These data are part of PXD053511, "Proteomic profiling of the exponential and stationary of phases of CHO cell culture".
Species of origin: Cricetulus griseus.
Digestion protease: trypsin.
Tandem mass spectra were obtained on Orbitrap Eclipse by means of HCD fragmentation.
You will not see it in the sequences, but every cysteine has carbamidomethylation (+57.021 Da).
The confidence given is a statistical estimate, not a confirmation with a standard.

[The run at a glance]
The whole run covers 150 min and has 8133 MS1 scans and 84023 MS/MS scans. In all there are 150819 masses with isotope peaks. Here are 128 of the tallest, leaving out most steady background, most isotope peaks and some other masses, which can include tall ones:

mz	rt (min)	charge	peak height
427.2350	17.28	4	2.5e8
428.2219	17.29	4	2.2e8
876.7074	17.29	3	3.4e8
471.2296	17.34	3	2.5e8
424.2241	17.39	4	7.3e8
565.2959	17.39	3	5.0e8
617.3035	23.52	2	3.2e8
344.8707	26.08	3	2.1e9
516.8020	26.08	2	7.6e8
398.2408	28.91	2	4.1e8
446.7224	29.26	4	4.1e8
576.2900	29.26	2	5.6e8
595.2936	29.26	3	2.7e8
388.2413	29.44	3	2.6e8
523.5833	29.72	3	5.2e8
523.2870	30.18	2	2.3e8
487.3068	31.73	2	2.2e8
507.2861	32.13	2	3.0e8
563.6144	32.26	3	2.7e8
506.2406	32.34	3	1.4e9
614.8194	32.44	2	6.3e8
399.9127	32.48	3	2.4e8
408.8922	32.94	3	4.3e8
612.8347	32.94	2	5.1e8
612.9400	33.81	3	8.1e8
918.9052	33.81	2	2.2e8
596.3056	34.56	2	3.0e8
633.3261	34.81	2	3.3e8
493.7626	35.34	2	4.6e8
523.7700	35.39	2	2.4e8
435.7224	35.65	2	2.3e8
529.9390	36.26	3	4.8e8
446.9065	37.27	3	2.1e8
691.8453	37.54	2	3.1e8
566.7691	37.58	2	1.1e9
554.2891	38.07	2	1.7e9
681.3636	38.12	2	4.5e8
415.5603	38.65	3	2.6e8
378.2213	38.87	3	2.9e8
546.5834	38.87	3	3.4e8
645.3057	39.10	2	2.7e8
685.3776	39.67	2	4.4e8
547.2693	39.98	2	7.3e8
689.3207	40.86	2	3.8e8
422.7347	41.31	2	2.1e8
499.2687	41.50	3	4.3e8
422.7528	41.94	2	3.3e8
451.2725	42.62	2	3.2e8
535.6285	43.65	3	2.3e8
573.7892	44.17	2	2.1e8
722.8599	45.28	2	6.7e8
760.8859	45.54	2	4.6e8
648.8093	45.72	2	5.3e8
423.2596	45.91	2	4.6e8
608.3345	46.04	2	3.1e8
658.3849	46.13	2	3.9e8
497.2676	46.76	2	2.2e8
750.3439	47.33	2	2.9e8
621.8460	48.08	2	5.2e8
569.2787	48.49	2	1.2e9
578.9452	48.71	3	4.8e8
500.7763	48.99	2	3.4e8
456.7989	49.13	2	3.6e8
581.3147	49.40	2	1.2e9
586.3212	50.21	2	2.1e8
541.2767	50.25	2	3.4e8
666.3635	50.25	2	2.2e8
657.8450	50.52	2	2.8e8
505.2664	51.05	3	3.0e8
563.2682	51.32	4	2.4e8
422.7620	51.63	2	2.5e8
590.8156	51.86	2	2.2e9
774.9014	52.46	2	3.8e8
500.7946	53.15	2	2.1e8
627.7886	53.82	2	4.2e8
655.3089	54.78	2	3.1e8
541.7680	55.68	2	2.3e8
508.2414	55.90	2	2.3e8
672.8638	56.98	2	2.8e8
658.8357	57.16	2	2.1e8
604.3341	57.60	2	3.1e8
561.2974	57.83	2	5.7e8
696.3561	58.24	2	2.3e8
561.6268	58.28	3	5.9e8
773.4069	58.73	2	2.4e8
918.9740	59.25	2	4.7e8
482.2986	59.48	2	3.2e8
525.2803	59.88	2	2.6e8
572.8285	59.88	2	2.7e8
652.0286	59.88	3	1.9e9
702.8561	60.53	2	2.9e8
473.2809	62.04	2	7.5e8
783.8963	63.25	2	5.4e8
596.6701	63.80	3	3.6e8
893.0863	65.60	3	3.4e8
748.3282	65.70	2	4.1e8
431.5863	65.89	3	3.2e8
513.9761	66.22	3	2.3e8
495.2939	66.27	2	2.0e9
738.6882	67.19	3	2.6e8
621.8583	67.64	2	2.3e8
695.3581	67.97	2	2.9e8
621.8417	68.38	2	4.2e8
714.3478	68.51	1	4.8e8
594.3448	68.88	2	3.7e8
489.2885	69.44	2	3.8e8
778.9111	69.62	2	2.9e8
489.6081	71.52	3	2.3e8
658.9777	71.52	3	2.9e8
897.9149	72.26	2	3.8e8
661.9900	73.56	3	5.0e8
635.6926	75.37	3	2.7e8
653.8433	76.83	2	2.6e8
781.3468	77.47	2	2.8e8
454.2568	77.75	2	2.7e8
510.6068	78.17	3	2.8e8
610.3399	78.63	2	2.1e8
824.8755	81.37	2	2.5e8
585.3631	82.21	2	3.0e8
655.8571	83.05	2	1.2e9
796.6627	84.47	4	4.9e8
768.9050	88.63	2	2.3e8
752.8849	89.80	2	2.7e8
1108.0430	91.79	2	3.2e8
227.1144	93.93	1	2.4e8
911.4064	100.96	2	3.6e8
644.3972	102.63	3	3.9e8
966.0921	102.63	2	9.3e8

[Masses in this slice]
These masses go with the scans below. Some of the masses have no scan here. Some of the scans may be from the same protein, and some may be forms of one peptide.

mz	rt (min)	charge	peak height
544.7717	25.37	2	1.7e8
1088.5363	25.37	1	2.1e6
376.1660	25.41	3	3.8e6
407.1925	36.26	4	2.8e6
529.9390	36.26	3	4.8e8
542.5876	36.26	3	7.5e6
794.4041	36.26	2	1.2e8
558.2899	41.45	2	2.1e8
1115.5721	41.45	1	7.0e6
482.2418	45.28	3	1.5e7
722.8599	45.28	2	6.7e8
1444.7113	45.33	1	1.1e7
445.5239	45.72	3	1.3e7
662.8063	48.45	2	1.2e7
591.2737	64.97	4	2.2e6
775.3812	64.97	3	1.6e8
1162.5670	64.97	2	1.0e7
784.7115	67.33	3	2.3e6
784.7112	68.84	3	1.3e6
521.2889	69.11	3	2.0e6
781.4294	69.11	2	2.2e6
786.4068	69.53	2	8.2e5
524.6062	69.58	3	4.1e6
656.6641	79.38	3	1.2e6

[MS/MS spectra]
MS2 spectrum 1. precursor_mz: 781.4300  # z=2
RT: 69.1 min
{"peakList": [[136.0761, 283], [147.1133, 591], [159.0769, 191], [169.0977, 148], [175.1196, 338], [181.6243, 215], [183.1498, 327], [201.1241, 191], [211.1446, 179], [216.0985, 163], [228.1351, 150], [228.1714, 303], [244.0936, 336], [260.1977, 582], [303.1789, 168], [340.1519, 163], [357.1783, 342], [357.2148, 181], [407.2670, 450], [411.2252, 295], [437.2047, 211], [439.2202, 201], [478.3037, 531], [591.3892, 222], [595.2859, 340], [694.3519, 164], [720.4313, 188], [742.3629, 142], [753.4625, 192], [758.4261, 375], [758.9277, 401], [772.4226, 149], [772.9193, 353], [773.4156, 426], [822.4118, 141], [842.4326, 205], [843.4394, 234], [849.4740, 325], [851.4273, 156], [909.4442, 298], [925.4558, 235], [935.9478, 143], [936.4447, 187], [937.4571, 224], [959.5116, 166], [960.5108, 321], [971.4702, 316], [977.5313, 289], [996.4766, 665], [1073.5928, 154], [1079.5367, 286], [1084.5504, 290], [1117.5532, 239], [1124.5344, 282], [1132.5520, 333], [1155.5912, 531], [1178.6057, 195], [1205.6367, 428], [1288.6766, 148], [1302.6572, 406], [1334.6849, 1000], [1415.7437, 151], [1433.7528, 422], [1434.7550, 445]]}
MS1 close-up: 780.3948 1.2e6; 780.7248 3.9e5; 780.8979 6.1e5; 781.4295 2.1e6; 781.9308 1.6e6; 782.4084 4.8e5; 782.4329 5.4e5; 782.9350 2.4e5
Sequence: KVES[Formyl]LQEEIAFLK
Confidence in the match: good
Next best: n/a
Marked peaks: 147.11 = y1 | 211.14 = b2-NH3 | 228.17 = b2 | 260.20 = y2 | 357.18 = internal-S[Formyl]LQ | 357.21 = b3 | 407.27 = y3 | 478.30 = y4 | 591.39 = y5 | 720.43 = y6 | 772.42 = precursor-H2O²⁺ | 772.92 = precursor-NH3²⁺ | 773.42 = precursor-NH3²⁺+i | 842.43 = b7 | 849.47 = y7 | 960.51 = y8-NH3 | 971.47 = b8 | 977.53 = y8 | 1073.59 = y9-NH3 | 1084.55 = b9 | 1155.59 = b10 | 1205.64 = y10 | 1302.66 = b11 | 1334.68 = y11 | 1415.74 = b12 | 1433.75 = y12 | 1434.76 = y12+i

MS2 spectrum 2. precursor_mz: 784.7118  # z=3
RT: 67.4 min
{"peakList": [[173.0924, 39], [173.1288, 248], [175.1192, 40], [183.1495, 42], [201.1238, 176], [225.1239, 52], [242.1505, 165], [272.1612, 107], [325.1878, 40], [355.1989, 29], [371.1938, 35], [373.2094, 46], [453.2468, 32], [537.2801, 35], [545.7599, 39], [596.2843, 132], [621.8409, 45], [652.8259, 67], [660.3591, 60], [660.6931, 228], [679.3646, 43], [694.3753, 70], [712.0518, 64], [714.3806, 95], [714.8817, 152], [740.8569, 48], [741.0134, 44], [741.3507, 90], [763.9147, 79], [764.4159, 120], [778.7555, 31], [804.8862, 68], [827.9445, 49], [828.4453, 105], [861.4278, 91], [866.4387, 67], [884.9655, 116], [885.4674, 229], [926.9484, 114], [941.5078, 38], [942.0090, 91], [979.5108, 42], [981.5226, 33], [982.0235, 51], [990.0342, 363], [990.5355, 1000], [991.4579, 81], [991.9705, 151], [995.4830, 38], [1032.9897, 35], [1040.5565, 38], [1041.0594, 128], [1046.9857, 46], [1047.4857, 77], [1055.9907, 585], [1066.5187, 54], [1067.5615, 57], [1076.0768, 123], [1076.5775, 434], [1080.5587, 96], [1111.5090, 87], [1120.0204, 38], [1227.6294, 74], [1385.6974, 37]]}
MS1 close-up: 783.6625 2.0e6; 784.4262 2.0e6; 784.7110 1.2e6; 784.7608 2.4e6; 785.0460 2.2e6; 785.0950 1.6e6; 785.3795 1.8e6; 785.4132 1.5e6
Sequence: LQEEMLQREEAES[Formyl]TLQSFR
Confidence in the match: tentative
Next best: LQEEMLQREEAEST[Formyl]LQSFR - speculative
Marked peaks (first sequence): 175.12 = y1 | 225.12 = b2-NH3 | 242.15 = b2 | 371.19 = b3 | 537.28 = y4 | 740.86 = y12²⁺ | 804.89 = y13²⁺ | 861.43 = y14²⁺ | 866.44 = y7 | 926.95 = y15²⁺ | 995.48 = y8 | 1046.99 = y17-H2O²⁺ | 1047.49 = y17-NH3²⁺ | 1055.99 = y17²⁺ | 1066.52 = y9 | 1111.51 = y18-NH3²⁺ | 1120.02 = y18²⁺

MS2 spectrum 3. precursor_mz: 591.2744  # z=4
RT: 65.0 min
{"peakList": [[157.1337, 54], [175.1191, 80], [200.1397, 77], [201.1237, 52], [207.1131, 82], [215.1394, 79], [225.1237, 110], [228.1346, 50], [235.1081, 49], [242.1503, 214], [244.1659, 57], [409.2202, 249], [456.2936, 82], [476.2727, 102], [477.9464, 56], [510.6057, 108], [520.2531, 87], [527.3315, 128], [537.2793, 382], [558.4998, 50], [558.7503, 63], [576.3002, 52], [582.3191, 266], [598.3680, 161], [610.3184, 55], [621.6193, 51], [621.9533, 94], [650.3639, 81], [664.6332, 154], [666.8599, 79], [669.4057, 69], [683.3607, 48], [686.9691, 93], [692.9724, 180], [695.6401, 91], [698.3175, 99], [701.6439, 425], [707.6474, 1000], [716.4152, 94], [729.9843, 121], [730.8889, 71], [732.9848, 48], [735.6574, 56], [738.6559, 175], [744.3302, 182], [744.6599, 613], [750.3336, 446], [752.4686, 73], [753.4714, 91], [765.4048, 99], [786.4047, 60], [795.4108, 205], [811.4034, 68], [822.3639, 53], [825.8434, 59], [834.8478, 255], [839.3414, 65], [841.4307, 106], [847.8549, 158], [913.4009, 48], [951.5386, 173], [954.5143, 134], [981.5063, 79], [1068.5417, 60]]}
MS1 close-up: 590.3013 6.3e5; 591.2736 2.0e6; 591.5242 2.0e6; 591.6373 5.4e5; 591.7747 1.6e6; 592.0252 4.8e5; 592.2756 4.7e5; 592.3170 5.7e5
Sequence: no reliable match

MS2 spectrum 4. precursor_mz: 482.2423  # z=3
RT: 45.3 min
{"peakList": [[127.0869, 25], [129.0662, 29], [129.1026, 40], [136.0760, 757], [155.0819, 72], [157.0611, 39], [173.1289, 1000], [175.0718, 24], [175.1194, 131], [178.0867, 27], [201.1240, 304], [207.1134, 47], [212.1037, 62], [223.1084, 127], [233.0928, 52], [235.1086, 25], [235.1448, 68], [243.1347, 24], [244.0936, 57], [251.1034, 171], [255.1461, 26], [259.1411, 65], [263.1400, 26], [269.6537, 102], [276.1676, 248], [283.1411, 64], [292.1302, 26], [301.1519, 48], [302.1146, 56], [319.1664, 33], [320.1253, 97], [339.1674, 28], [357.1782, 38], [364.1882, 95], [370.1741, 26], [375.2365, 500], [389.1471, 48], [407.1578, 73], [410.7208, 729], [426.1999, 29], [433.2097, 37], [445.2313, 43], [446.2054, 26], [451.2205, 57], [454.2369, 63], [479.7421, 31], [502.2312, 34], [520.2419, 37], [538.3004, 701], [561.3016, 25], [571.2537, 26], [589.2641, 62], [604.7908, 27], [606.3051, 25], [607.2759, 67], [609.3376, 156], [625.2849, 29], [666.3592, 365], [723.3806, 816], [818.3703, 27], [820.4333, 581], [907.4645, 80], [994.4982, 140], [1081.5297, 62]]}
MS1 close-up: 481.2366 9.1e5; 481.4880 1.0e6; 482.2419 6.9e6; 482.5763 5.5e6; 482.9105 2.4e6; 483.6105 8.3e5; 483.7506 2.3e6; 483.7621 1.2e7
Sequence: SLYSSSPGGAYVTR
Confidence in the match: firm
Next best: n/a
Marked peaks: 127.09 = internal-PG-CO | 129.07 = internal-GA | 136.08 = imm Y | 155.08 = internal-PG | 157.06 = internal-SS-H2O | 173.13 = a2 | 175.07 = internal-SS | 175.12 = y1 | 201.12 = b2 | 207.11 = internal-AY-CO | 212.10 = internal-PGG | 223.11 = internal-YS-CO | 233.09 = internal-YS-H2O | 235.11 = internal-AY | 235.14 = internal-YV-CO | 251.10 = internal-YS | 259.14 = y2-NH3 | 263.14 = internal-YV | 269.65 = y4²⁺ | 276.17 = y2 | 283.14 = internal-PGGA | 292.13 = internal-GAY | 364.19 = b3 | 375.24 = y3 | 410.72 = y8²⁺ | 433.21 = b4-H2O | 445.23 = y9-H2O²⁺ | 446.21 = internal-PGGAY | 451.22 = b4 | 454.24 = y9²⁺ | 520.24 = b5-H2O | 538.30 = y4 | 607.28 = b6-H2O | 609.34 = y5 | 625.28 = b6 | 666.36 = y6 | 723.38 = y7 | 818.37 = b9-H2O | 820.43 = y8 | 907.46 = y9 | 994.50 = y10 | 1081.53 = y11

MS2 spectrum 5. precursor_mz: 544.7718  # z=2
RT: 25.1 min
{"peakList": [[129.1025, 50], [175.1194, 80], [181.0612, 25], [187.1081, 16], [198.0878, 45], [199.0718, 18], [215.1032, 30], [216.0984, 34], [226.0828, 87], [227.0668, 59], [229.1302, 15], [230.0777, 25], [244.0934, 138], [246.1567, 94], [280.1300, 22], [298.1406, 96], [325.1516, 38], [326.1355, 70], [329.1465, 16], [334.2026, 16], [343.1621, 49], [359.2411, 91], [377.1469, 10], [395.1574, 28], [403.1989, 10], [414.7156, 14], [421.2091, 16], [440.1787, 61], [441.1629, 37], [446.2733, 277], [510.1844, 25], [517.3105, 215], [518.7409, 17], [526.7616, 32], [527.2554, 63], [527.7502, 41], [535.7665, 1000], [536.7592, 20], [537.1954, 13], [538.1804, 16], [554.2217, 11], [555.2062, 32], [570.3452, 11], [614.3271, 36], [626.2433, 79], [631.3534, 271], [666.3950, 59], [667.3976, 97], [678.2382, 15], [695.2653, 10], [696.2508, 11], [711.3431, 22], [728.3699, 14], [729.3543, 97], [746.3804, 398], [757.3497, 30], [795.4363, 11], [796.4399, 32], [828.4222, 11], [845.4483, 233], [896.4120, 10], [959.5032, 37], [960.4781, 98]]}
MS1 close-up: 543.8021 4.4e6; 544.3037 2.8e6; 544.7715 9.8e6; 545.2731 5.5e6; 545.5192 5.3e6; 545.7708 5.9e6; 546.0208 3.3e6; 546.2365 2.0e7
Sequence: QDVDNASLAR
Confidence in the match: firm
Next best: n/a
Marked peaks: 175.12 = y1 | 187.11 = internal-DV-CO | 215.10 = internal-DV | 216.10 = a2 | 226.08 = b2-H2O | 227.07 = b2-NH3 | 229.13 = y2-NH3 | 230.08 = internal-DN | 244.09 = b2 | 246.16 = y2 | 325.15 = b3-H2O | 326.14 = b3-NH3 | 329.15 = internal-VDN | 343.16 = b3 | 359.24 = y3 | 414.72 = y8-NH3²⁺ | 440.18 = b4-H2O | 441.16 = b4-NH3 | 446.27 = y4 | 517.31 = y5 | 535.77 = precursor-H2O²⁺ | 554.22 = b5-H2O | 555.21 = b5-NH3 | 614.33 = y6-NH3 | 626.24 = b6-NH3 | 631.35 = y6 | 728.37 = y7-H2O | 729.35 = y7-NH3 | 746.38 = y7 | 828.42 = y8-NH3 | 845.45 = y8 | 896.41 = b9-H2O | 960.48 = y9

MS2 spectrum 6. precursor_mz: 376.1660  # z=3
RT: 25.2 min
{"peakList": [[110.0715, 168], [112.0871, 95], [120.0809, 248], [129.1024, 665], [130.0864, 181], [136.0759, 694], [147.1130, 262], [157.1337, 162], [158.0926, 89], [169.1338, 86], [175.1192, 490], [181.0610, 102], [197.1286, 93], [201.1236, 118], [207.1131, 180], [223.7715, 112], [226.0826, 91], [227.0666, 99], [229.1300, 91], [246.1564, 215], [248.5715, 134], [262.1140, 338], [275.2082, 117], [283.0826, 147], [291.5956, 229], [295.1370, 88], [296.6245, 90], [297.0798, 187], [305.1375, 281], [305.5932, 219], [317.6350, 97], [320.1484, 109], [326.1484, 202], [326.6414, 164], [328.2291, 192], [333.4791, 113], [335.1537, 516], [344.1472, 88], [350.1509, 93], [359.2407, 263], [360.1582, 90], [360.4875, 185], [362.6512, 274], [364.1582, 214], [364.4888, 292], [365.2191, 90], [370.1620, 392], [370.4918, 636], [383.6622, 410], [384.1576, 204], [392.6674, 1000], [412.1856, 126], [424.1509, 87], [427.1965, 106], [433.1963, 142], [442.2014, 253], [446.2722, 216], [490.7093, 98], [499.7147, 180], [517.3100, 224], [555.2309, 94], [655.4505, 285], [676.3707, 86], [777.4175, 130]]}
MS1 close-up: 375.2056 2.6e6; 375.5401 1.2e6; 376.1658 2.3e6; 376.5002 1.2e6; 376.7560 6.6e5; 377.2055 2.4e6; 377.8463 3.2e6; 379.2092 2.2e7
Against scan 5, the neutral mass is about 37.95 Da heavier. Recurring here: that scan's y1, y2, y3, y4 and y5.
Sequence: QDVDNASLAR and a calcium ion in place of two protons (+37.947 Da), position not fixed by the fragments
Confidence in the match: good
Next best: n/a
Marked peaks: 112.09 = imm R-NH3 | 158.09 = y1-NH3 | 175.12 = y1 | 226.08 = b2-H2O | 227.07 = b2-NH3 | 229.13 = y2-NH3 | 246.16 = y2 | 262.11 = y7³⁺ | 295.14 = y8³⁺ | 333.48 = y9³⁺ | 359.24 = y3 | 370.16 = precursor-H2O³⁺ | 370.49 = precursor-NH3³⁺ | 383.66 = y7-H2O²⁺ | 384.16 = y7-NH3²⁺ | 392.67 = y7²⁺ | 433.20 = y8-H2O²⁺ | 442.20 = y8²⁺ | 446.27 = y4 | 490.71 = y9-H2O²⁺ | 499.71 = y9²⁺ | 517.31 = y5

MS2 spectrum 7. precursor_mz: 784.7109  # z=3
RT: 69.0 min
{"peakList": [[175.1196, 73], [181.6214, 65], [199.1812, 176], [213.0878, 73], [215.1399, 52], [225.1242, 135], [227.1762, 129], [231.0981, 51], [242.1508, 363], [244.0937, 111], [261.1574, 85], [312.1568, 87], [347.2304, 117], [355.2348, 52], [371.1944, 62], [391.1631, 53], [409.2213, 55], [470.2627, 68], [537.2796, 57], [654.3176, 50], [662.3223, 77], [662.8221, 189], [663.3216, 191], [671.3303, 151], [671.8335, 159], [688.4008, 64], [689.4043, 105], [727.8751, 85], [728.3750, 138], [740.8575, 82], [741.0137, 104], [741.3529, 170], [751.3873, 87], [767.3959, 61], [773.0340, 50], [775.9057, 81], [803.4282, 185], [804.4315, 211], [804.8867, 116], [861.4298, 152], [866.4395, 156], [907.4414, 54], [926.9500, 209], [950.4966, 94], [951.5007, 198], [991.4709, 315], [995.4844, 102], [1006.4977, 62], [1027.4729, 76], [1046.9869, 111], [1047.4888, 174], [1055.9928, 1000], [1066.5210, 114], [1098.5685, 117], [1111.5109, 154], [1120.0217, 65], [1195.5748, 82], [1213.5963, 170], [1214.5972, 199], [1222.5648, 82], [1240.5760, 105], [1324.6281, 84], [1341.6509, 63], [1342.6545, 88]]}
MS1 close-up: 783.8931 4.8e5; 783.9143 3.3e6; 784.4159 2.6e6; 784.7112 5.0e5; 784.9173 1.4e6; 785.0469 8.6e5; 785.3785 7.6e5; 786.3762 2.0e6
Sequence: LQEEMLQREEAES[Formyl]TLQSFR
Confidence in the match: tentative
Next best: LQEEMLQREEAEST[Formyl]LQSFR - speculative
Marked peaks (first sequence): 175.12 = y1 | 215.14 = internal-TL | 225.12 = b2-NH3 | 242.15 = b2 | 371.19 = b3 | 409.22 = y3 | 537.28 = y4 | 740.86 = y12²⁺ | 804.89 = y13²⁺ | 861.43 = y14²⁺ | 866.44 = y7 | 926.95 = y15²⁺ | 991.47 = y16²⁺ | 995.48 = y8 | 1046.99 = y17-H2O²⁺ | 1047.49 = y17-NH3²⁺ | 1055.99 = y17²⁺ | 1066.52 = y9 | 1111.51 = y18-NH3²⁺ | 1120.02 = y18²⁺

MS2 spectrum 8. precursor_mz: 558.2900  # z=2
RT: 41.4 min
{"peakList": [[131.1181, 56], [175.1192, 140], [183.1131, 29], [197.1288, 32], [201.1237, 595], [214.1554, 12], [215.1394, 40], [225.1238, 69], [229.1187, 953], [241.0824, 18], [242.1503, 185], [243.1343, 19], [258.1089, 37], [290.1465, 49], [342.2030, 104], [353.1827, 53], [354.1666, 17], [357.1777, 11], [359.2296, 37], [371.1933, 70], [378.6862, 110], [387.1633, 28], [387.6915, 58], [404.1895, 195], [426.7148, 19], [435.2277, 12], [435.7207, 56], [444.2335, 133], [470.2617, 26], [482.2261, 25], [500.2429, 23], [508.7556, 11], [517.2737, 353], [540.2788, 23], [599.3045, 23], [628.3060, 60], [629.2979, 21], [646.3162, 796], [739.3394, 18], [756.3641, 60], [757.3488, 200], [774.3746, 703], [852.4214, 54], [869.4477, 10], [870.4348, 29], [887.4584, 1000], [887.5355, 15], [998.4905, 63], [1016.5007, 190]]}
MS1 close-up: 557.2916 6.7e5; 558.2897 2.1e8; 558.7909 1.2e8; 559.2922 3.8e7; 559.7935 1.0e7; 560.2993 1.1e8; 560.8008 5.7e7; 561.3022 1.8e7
Sequence: VELQELNDR
Confidence in the match: firm
Next best: n/a
Marked peaks: 175.12 = y1 | 201.12 = a2 | 214.16 = internal-LQ-CO | 215.14 = internal-EL-CO | 225.12 = internal-EL-H2O | 229.12 = b2 | 242.15 = internal-LQ | 243.13 = internal-EL | 258.11 = internal-QE | 290.15 = y2 | 342.20 = b3 | 353.18 = internal-ELQ-H2O | 357.18 = internal-ELN | 371.19 = internal-ELQ | 378.69 = y6-H2O²⁺ | 387.16 = y3-NH3 | 387.69 = y6²⁺ | 404.19 = y3 | 435.23 = y7-H2O²⁺ | 435.72 = y7-NH3²⁺ | 444.23 = y7²⁺ | 470.26 = b4 | 500.24 = y4-NH3 | 508.76 = y8²⁺ | 517.27 = y4 | 599.30 = b5 | 628.31 = y5-H2O | 646.32 = y5 | 756.36 = y6-H2O | 757.35 = y6-NH3 | 774.37 = y6 | 869.45 = y7-H2O | 870.43 = y7-NH3 | 887.46 = y7 | 998.49 = y8-H2O | 1016.50 = y8

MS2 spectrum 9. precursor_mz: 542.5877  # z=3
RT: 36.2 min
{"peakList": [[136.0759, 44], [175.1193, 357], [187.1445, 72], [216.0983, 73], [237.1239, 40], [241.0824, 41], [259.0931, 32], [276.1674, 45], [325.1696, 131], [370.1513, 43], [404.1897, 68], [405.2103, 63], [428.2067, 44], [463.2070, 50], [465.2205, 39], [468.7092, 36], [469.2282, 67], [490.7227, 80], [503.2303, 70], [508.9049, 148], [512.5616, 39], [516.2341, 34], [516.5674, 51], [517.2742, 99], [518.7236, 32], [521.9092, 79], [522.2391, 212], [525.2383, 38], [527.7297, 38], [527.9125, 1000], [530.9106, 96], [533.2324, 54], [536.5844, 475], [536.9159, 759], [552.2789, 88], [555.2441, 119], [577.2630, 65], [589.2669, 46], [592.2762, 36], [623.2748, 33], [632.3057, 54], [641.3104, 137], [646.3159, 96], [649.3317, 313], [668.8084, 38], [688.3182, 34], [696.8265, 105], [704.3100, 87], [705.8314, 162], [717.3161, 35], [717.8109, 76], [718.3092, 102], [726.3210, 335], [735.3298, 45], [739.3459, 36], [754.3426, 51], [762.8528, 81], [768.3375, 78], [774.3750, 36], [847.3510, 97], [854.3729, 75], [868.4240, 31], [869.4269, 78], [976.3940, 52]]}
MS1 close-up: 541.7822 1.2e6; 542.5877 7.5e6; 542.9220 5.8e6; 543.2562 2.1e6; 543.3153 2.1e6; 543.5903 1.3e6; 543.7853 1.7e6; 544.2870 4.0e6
Against scan 8, this peptide measures about 510.18 Da heavier. Recurring here: that scan's y1, y3, y4, y5 and y6.
Sequence: TNEKVELQELNDR with a calcium ion in place of two protons (+37.947 Da) (unlocalised)
Confidence in the match: good
Next best: n/a
Marked peaks: 175.12 = y1 | 216.10 = b2 | 237.12 = b4²⁺ | 370.15 = b6²⁺ | 404.19 = y3 | 490.72 = b8²⁺ | 508.90 = y12³⁺ | 517.27 = y4 | 518.72 = y8-H2O²⁺ | 527.73 = y8²⁺ | 536.58 = precursor-H2O³⁺ | 536.92 = precursor-NH3³⁺ | 555.24 = b9²⁺ | 577.26 = y9²⁺ | 632.31 = y10-H2O²⁺ | 641.31 = y10²⁺ | 646.32 = y5 | 668.81 = b11²⁺ | 696.83 = y11-H2O²⁺ | 705.83 = y11²⁺ | 717.32 = b12-H2O²⁺ | 717.81 = b12-NH3²⁺ | 718.31 = b12-NH3²⁺+i | 726.32 = b12²⁺ | 754.34 = y12-NH3²⁺ | 762.85 = y12²⁺ | 774.38 = y6

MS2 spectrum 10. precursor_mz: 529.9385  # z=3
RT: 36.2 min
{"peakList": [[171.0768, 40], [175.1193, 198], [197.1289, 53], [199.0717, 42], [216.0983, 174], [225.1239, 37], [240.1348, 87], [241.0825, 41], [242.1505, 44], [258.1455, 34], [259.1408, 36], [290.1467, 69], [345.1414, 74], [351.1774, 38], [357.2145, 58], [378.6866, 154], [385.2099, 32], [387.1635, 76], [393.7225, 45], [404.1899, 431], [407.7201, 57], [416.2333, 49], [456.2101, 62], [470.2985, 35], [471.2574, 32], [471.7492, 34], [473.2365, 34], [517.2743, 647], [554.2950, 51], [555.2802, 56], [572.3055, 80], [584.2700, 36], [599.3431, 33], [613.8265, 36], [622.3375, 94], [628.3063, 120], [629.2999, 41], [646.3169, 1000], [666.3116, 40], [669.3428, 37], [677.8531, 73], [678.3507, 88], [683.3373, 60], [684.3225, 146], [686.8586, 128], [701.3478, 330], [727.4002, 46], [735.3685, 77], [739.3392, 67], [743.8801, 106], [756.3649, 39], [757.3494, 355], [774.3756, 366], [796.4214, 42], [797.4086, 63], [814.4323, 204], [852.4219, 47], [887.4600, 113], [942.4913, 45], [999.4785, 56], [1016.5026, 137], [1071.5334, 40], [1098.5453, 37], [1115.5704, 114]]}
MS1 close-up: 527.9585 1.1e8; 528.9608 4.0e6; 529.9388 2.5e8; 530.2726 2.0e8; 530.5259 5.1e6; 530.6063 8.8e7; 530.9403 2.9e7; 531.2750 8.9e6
Compared with scan 9, the neutral mass is about 37.95 Da lighter. Recurring here: scan 9's b2, y1, y3, y4, y5 and y6. Moved by the same mass, divided by the ion's charge: scan 9's b6²⁺ to 351.18, b8²⁺ to 471.75, y10²⁺ to 622.34, y11²⁺ to 686.86, y12²⁺ to 743.88.
Sequence: TNEKVELQELNDR
Confidence in the match: firm
Next best: n/a
Marked peaks: 175.12 = y1 | 199.07 = b2-NH3 | 216.10 = b2 | 240.13 = internal-EK-H2O | 242.15 = internal-LQ | 258.15 = internal-EK | 259.14 = y4²⁺ | 290.15 = y2 | 345.14 = b3 | 351.18 = b6²⁺ | 357.21 = internal-EKV | 378.69 = y6-H2O²⁺ | 387.16 = y3-NH3 | 404.19 = y3 | 407.72 = b7²⁺ | 456.21 = b4-NH3 | 470.30 = internal-KVEL | 471.26 = internal-NEKV | 471.75 = b8²⁺ | 473.24 = b4 | 517.27 = y4 | 554.30 = b5-H2O | 555.28 = b5-NH3 | 572.31 = b5 | 613.83 = y10-NH3²⁺ | 622.34 = y10²⁺ | 628.31 = y5-H2O | 646.32 = y5 | 677.85 = y11-H2O²⁺ | 678.35 = y11-NH3²⁺ | 683.34 = b6-H2O | 684.32 = b6-NH3 | 686.86 = y11²⁺ | 701.35 = b6 | 735.37 = y12-NH3²⁺ | 743.88 = y12²⁺ | 756.36 = y6-H2O | 757.35 = y6-NH3 | 774.38 = y6 | 796.42 = b7-H2O | 797.41 = b7-NH3 | 814.43 = b7 | 887.46 = y7 | 942.49 = b8 | 999.48 = y8-NH3 | 1016.50 = y8 | 1071.53 = b9 | 1098.55 = y9-NH3 | 1115.57 = y9

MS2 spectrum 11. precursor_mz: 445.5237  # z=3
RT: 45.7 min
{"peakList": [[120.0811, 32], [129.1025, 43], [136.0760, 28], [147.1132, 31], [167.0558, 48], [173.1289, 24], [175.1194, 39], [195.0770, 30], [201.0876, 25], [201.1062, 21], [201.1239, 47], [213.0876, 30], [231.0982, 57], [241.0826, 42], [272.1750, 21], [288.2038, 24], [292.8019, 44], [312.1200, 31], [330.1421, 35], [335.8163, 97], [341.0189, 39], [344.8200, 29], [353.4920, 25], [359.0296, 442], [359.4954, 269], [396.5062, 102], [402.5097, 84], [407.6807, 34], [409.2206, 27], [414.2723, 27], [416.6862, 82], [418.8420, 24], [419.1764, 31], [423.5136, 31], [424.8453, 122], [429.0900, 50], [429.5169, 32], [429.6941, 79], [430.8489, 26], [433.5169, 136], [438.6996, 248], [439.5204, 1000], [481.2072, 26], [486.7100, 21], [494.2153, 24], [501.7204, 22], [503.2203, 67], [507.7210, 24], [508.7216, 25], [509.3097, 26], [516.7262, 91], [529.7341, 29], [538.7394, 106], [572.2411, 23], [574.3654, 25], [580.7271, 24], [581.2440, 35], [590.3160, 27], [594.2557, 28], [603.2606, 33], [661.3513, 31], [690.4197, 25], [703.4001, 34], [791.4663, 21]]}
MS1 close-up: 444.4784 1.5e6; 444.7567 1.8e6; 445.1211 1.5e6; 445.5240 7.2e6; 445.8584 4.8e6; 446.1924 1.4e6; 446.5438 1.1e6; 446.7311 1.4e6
Sequence: EEAESTLQSFR and a calcium ion in place of two protons (+37.947 Da), position not fixed by the fragments
Confidence in the match: speculative
Next best: n/a
Marked peaks: 120.08 = imm F | 175.12 = y1 | 231.10 = a2 | 241.08 = b2-H2O | 312.12 = b3-H2O | 335.82 = y8³⁺ | 359.50 = y9³⁺ | 402.51 = y10³⁺ | 409.22 = y3 | 439.52 = precursor-H2O³⁺ | 494.22 = y8-H2O²⁺ | 503.22 = y8²⁺ | 529.73 = y9-H2O²⁺ | 538.74 = y9²⁺ | 594.26 = y10-H2O²⁺ | 603.26 = y10²⁺

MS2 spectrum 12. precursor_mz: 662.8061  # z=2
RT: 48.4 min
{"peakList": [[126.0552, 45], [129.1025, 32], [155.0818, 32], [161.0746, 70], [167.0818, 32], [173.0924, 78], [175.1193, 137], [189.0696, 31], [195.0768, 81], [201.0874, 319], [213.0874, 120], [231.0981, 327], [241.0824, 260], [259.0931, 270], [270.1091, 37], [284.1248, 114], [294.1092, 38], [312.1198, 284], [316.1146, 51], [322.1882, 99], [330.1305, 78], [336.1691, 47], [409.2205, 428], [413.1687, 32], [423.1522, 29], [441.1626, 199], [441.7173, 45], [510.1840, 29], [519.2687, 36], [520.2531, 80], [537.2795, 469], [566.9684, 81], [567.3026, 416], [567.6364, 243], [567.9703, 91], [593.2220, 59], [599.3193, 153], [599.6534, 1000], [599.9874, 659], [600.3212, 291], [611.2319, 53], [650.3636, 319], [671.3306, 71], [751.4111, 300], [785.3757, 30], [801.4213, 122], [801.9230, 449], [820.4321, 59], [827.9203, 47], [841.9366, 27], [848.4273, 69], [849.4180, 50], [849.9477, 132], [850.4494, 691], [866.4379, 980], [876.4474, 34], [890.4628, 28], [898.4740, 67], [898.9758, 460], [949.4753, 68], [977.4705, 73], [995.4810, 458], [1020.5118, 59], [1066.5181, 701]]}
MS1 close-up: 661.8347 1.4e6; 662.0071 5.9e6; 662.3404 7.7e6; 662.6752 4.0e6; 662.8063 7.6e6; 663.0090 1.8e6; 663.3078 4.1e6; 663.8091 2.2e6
Sequence: EEAES[Formyl]TLQSFR
Confidence in the match: good
Next best: n/a
Marked peaks: 173.09 = internal-EA-CO | 175.12 = y1 | 201.09 = internal-EA | 231.10 = a2 | 241.08 = b2-H2O | 259.09 = b2 | 312.12 = b3-H2O | 316.11 = internal-AES[Formyl] | 322.19 = y2 | 330.13 = b3 | 409.22 = y3 | 441.16 = b4-H2O | 519.27 = y4-H2O | 520.25 = y4-NH3 | 537.28 = y4 | 650.36 = y5 | 751.41 = y6 | 848.43 = y7-H2O | 849.42 = y7-NH3 | 866.44 = y7 | 977.47 = y8-H2O | 995.48 = y8 | 1066.52 = y9

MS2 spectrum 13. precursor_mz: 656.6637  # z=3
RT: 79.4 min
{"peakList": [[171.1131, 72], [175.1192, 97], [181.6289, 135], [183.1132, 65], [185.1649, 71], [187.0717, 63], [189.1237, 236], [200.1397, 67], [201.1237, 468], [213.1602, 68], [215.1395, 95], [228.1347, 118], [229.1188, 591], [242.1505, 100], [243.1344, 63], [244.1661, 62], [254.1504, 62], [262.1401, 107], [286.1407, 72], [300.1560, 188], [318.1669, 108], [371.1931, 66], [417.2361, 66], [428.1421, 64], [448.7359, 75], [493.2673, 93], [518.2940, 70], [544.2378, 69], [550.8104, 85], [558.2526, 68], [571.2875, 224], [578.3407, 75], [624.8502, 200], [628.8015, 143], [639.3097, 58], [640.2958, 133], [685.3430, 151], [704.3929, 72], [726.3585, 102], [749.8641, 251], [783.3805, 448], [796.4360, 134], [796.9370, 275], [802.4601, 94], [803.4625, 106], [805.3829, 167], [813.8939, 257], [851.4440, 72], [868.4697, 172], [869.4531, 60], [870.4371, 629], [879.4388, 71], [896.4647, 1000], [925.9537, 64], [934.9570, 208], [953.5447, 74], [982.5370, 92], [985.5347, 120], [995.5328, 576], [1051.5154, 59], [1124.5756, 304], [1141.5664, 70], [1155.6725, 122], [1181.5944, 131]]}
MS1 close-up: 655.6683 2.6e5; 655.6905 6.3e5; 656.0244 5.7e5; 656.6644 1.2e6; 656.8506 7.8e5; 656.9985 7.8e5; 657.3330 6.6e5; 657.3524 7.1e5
Compared with scan 8, the neutral mass is about 852.40 Da heavier. Shared peaks include that scan's b2. Shifted by that mass, divided by the ion's charge: scan 8's y6²⁺ to 813.89 (y13²⁺ here), y7²⁺ to 870.44 (y14²⁺ here), y8²⁺ to 934.96 (y15²⁺ here).
Sequence: VELQELNDRFADYIDK
Confidence in the match: good
Next best: n/a
Marked peaks: 201.12 = a2 | 229.12 = b2 | 262.14 = y2 | 371.19 = internal-ELQ | 628.80 = y10²⁺ | 685.34 = y11²⁺ | 749.86 = y12²⁺ | 805.38 = y13-NH3²⁺ | 813.89 = y13²⁺ | 870.44 = y14²⁺ | 925.95 = y15-H2O²⁺ | 934.96 = y15²⁺

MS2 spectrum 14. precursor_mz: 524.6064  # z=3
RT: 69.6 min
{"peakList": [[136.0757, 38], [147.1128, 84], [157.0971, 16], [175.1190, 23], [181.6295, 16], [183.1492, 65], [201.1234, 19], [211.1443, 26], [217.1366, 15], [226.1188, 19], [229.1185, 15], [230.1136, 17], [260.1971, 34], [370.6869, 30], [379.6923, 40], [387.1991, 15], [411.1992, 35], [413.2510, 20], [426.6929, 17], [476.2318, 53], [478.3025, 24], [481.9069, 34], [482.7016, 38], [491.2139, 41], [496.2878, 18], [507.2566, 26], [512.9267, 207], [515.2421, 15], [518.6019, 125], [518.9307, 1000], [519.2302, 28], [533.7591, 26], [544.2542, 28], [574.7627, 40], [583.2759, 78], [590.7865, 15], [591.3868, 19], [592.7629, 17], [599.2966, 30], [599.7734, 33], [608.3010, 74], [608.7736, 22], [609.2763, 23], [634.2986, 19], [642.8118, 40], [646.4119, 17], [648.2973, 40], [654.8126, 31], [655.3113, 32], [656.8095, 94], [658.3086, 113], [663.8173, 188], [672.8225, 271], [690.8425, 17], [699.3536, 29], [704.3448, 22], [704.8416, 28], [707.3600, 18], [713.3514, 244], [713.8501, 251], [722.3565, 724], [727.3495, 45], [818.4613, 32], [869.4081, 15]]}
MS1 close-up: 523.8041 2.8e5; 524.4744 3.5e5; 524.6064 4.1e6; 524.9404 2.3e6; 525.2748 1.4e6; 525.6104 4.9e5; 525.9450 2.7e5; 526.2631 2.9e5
Against scan 1, the neutral mass is about 9.95 Da heavier. Recurring here: that scan's y1, y2, y4 and y5.
Sequence: KVESLQEEIAFLK with a calcium ion in place of two protons (+37.947 Da); the site is not settled
Confidence in the match: good
Next best: n/a
Marked peaks: 147.11 = y1 | 201.12 = internal-SL | 211.14 = b2-NH3 | 229.12 = internal-VE | 260.20 = y2 | 370.69 = y6-H2O²⁺ | 379.69 = y6²⁺ | 478.30 = y4 | 481.91 = y12³⁺ | 482.70 = b8-NH3²⁺ | 491.21 = b8²⁺ | 518.60 = precursor-H2O³⁺ | 518.93 = precursor-NH3³⁺ | 574.76 = b10-NH3²⁺ | 583.28 = b10²⁺ | 591.39 = y5 | 599.30 = y10-H2O²⁺ | 608.30 = y10²⁺ | 648.30 = b11-NH3²⁺ | 656.81 = b11²⁺ | 663.82 = y11-H2O²⁺ | 672.82 = y11²⁺ | 704.34 = b12-H2O²⁺ | 704.84 = b12-NH3²⁺ | 713.35 = b12²⁺ | 713.85 = y12-NH3²⁺ | 722.36 = y12²⁺ | 869.41 = y7-H2O

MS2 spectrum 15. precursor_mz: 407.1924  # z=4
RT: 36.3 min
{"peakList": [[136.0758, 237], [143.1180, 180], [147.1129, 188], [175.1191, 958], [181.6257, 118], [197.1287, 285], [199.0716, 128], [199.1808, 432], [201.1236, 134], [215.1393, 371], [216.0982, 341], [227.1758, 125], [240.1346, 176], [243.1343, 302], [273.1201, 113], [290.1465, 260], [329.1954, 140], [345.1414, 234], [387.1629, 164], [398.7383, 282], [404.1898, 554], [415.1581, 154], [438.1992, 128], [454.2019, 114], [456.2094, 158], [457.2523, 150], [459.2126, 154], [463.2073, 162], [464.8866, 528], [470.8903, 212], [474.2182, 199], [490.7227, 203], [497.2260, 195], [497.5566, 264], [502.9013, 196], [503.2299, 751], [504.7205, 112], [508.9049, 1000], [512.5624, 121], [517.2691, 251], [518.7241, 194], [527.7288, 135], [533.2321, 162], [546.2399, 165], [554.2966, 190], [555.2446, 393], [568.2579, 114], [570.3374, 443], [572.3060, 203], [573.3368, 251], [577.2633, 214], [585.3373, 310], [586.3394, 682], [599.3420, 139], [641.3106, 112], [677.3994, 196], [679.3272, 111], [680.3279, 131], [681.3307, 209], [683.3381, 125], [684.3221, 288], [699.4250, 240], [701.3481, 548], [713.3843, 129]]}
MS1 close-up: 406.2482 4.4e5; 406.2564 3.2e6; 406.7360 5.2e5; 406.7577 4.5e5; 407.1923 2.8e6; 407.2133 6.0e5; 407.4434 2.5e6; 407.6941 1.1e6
The same neutral mass as scan 9, at another charge and at about the same time. A modification may sit on another residue here, which would move the fragments between the two sites. Recurring here: that scan's b9²⁺, y1, y3, y4, y8²⁺, y9²⁺, y10²⁺ and y12³⁺.
Sequence: TNEKVELQELNDR with a calcium ion in place of two protons (+37.947 Da) (unlocalised)
Confidence in the match: good
Next best: n/a
Marked peaks: 175.12 = y1 | 199.07 = b2-NH3 | 215.14 = internal-EL-CO | 216.10 = b2 | 243.13 = internal-EL | 273.12 = y2-NH3 | 290.15 = y2 | 345.14 = b3 | 387.16 = y3-NH3 | 404.19 = y3 | 454.20 = y7-H2O²⁺ | 456.21 = b4-NH3 | 463.21 = y7²⁺ | 470.89 = y11³⁺ | 508.90 = y12³⁺ | 517.27 = y4 | 518.72 = y8-H2O²⁺ | 527.73 = y8²⁺ | 546.24 = b9-H2O²⁺ | 554.30 = b5-H2O | 555.24 = b9²⁺ | 568.26 = y9-H2O²⁺ | 572.31 = b5 | 577.26 = y9²⁺ | 641.31 = y10²⁺ | 683.34 = b6-H2O | 684.32 = b6-NH3 | 701.35 = b6

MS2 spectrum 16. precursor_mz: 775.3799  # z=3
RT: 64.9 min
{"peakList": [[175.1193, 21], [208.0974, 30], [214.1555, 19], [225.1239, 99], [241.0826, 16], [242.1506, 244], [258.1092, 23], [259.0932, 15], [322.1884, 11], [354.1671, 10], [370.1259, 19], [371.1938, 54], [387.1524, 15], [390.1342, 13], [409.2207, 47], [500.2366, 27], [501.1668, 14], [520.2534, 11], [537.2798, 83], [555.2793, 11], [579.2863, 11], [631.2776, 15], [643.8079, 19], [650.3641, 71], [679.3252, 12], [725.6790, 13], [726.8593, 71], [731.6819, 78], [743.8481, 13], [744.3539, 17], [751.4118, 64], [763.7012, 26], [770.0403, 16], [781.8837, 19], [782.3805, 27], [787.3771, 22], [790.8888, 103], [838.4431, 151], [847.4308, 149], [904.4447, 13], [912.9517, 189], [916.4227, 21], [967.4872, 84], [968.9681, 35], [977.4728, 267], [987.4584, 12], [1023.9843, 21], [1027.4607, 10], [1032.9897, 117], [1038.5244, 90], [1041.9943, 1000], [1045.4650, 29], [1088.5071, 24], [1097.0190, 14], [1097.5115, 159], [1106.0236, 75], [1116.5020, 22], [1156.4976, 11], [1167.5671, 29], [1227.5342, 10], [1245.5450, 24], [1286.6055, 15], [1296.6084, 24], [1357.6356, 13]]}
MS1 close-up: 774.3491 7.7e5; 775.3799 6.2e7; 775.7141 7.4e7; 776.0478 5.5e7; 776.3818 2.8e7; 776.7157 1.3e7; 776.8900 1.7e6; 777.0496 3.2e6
Against scan 12, the neutral mass is about 999.52 Da heavier. Shared peaks include scan 12's y1, y2, y3, y4, y5 and y6.
Sequence: LQEEMLQREEAESTLQSFR
Confidence in the match: firm
Next best: n/a
Marked peaks: 175.12 = y1 | 214.16 = a2 | 225.12 = b2-NH3 | 241.08 = internal-EE-H2O | 242.15 = b2 | 258.11 = internal-QE | 259.09 = internal-EE | 322.19 = y2 | 354.17 = b3-NH3 | 371.19 = b3 | 387.15 = internal-QEE | 390.13 = internal-EEM | 409.22 = y3 | 500.24 = b4 | 520.25 = y4-NH3 | 537.28 = y4 | 579.29 = b9²⁺ | 631.28 = b5 | 643.81 = b10²⁺ | 650.36 = y5 | 679.33 = b11²⁺ | 726.86 = y12²⁺ | 743.85 = b12²⁺ | 744.35 = b12²⁺+i | 751.41 = y6 | 781.88 = y13-H2O²⁺ | 782.38 = y13-NH3²⁺ | 790.89 = y13²⁺ | 838.44 = y7 | 847.43 = y14²⁺ | 904.44 = y15-NH3²⁺ | 912.95 = y15²⁺ | 967.49 = y8 | 968.97 = y16-NH3²⁺ | 977.47 = y16²⁺ | 1032.99 = y17-H2O²⁺ | 1038.52 = y9 | 1041.99 = y17²⁺ | 1097.02 = y18-H2O²⁺ | 1097.51 = y18-NH3²⁺ | 1106.02 = y18²⁺ | 1167.57 = y10 | 1286.61 = b10 | 1296.61 = y11 | 1357.64 = b11

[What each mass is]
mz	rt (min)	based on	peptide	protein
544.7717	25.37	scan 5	QDVDNASLAR	VIM
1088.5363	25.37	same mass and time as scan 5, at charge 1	QDVDNASLAR	VIM
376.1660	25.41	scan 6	QDVDNASLAR with a calcium ion in place of two protons (+37.947 Da) (unlocalised)	VIM
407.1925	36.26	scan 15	TNEKVELQELNDR plus a calcium ion in place of two protons (+37.947 Da), site not determined	VIM
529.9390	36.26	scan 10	TNEKVELQELNDR	VIM
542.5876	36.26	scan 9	TNEKVELQELNDR and a calcium ion in place of two protons (+37.947 Da), position not fixed by the fragments	VIM
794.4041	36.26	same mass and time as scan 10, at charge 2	TNEKVELQELNDR	VIM
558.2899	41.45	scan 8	VELQELNDR	VIM
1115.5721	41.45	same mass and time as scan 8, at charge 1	VELQELNDR	VIM
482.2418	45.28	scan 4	SLYSSSPGGAYVTR	VIM
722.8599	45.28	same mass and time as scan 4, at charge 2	SLYSSSPGGAYVTR	VIM
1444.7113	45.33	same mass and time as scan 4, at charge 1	SLYSSSPGGAYVTR	VIM
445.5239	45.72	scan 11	EEAESTLQSFR with a calcium ion in place of two protons (+37.947 Da) (unlocalised) (only a guess)	VIM, if the peptide is right
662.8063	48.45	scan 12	EEAES[Formyl]TLQSFR	VIM
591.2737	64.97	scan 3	unknown	-
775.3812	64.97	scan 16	LQEEMLQREEAESTLQSFR	VIM
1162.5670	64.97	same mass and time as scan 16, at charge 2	LQEEMLQREEAESTLQSFR	VIM
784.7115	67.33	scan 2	LQEEMLQREEAES[Formyl]TLQSFR (site uncertain)	VIM
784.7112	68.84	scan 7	LQEEMLQREEAES[Formyl]TLQSFR (site uncertain)	VIM
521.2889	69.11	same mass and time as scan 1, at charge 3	KVES[Formyl]LQEEIAFLK	VIM
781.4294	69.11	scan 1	KVES[Formyl]LQEEIAFLK	VIM
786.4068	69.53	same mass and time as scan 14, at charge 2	KVESLQEEIAFLK, carrying a calcium ion in place of two protons (+37.947 Da) at an undetermined site	VIM
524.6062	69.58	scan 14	KVESLQEEIAFLK with a calcium ion in place of two protons (+37.947 Da); the site is not settled	VIM
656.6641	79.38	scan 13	VELQELNDRFADYIDK	VIM

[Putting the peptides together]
- Scans 1, 2, 4, 5, 6, 7, 8, 9, 10, 12, 13, 14, 15 and 16: 8 peptides of Vimentin (VIM, P48670). These scans cover residues 33-46, 83-102, 171-199 and 205-217 of its 448 residues. Scan 11 may belong here too.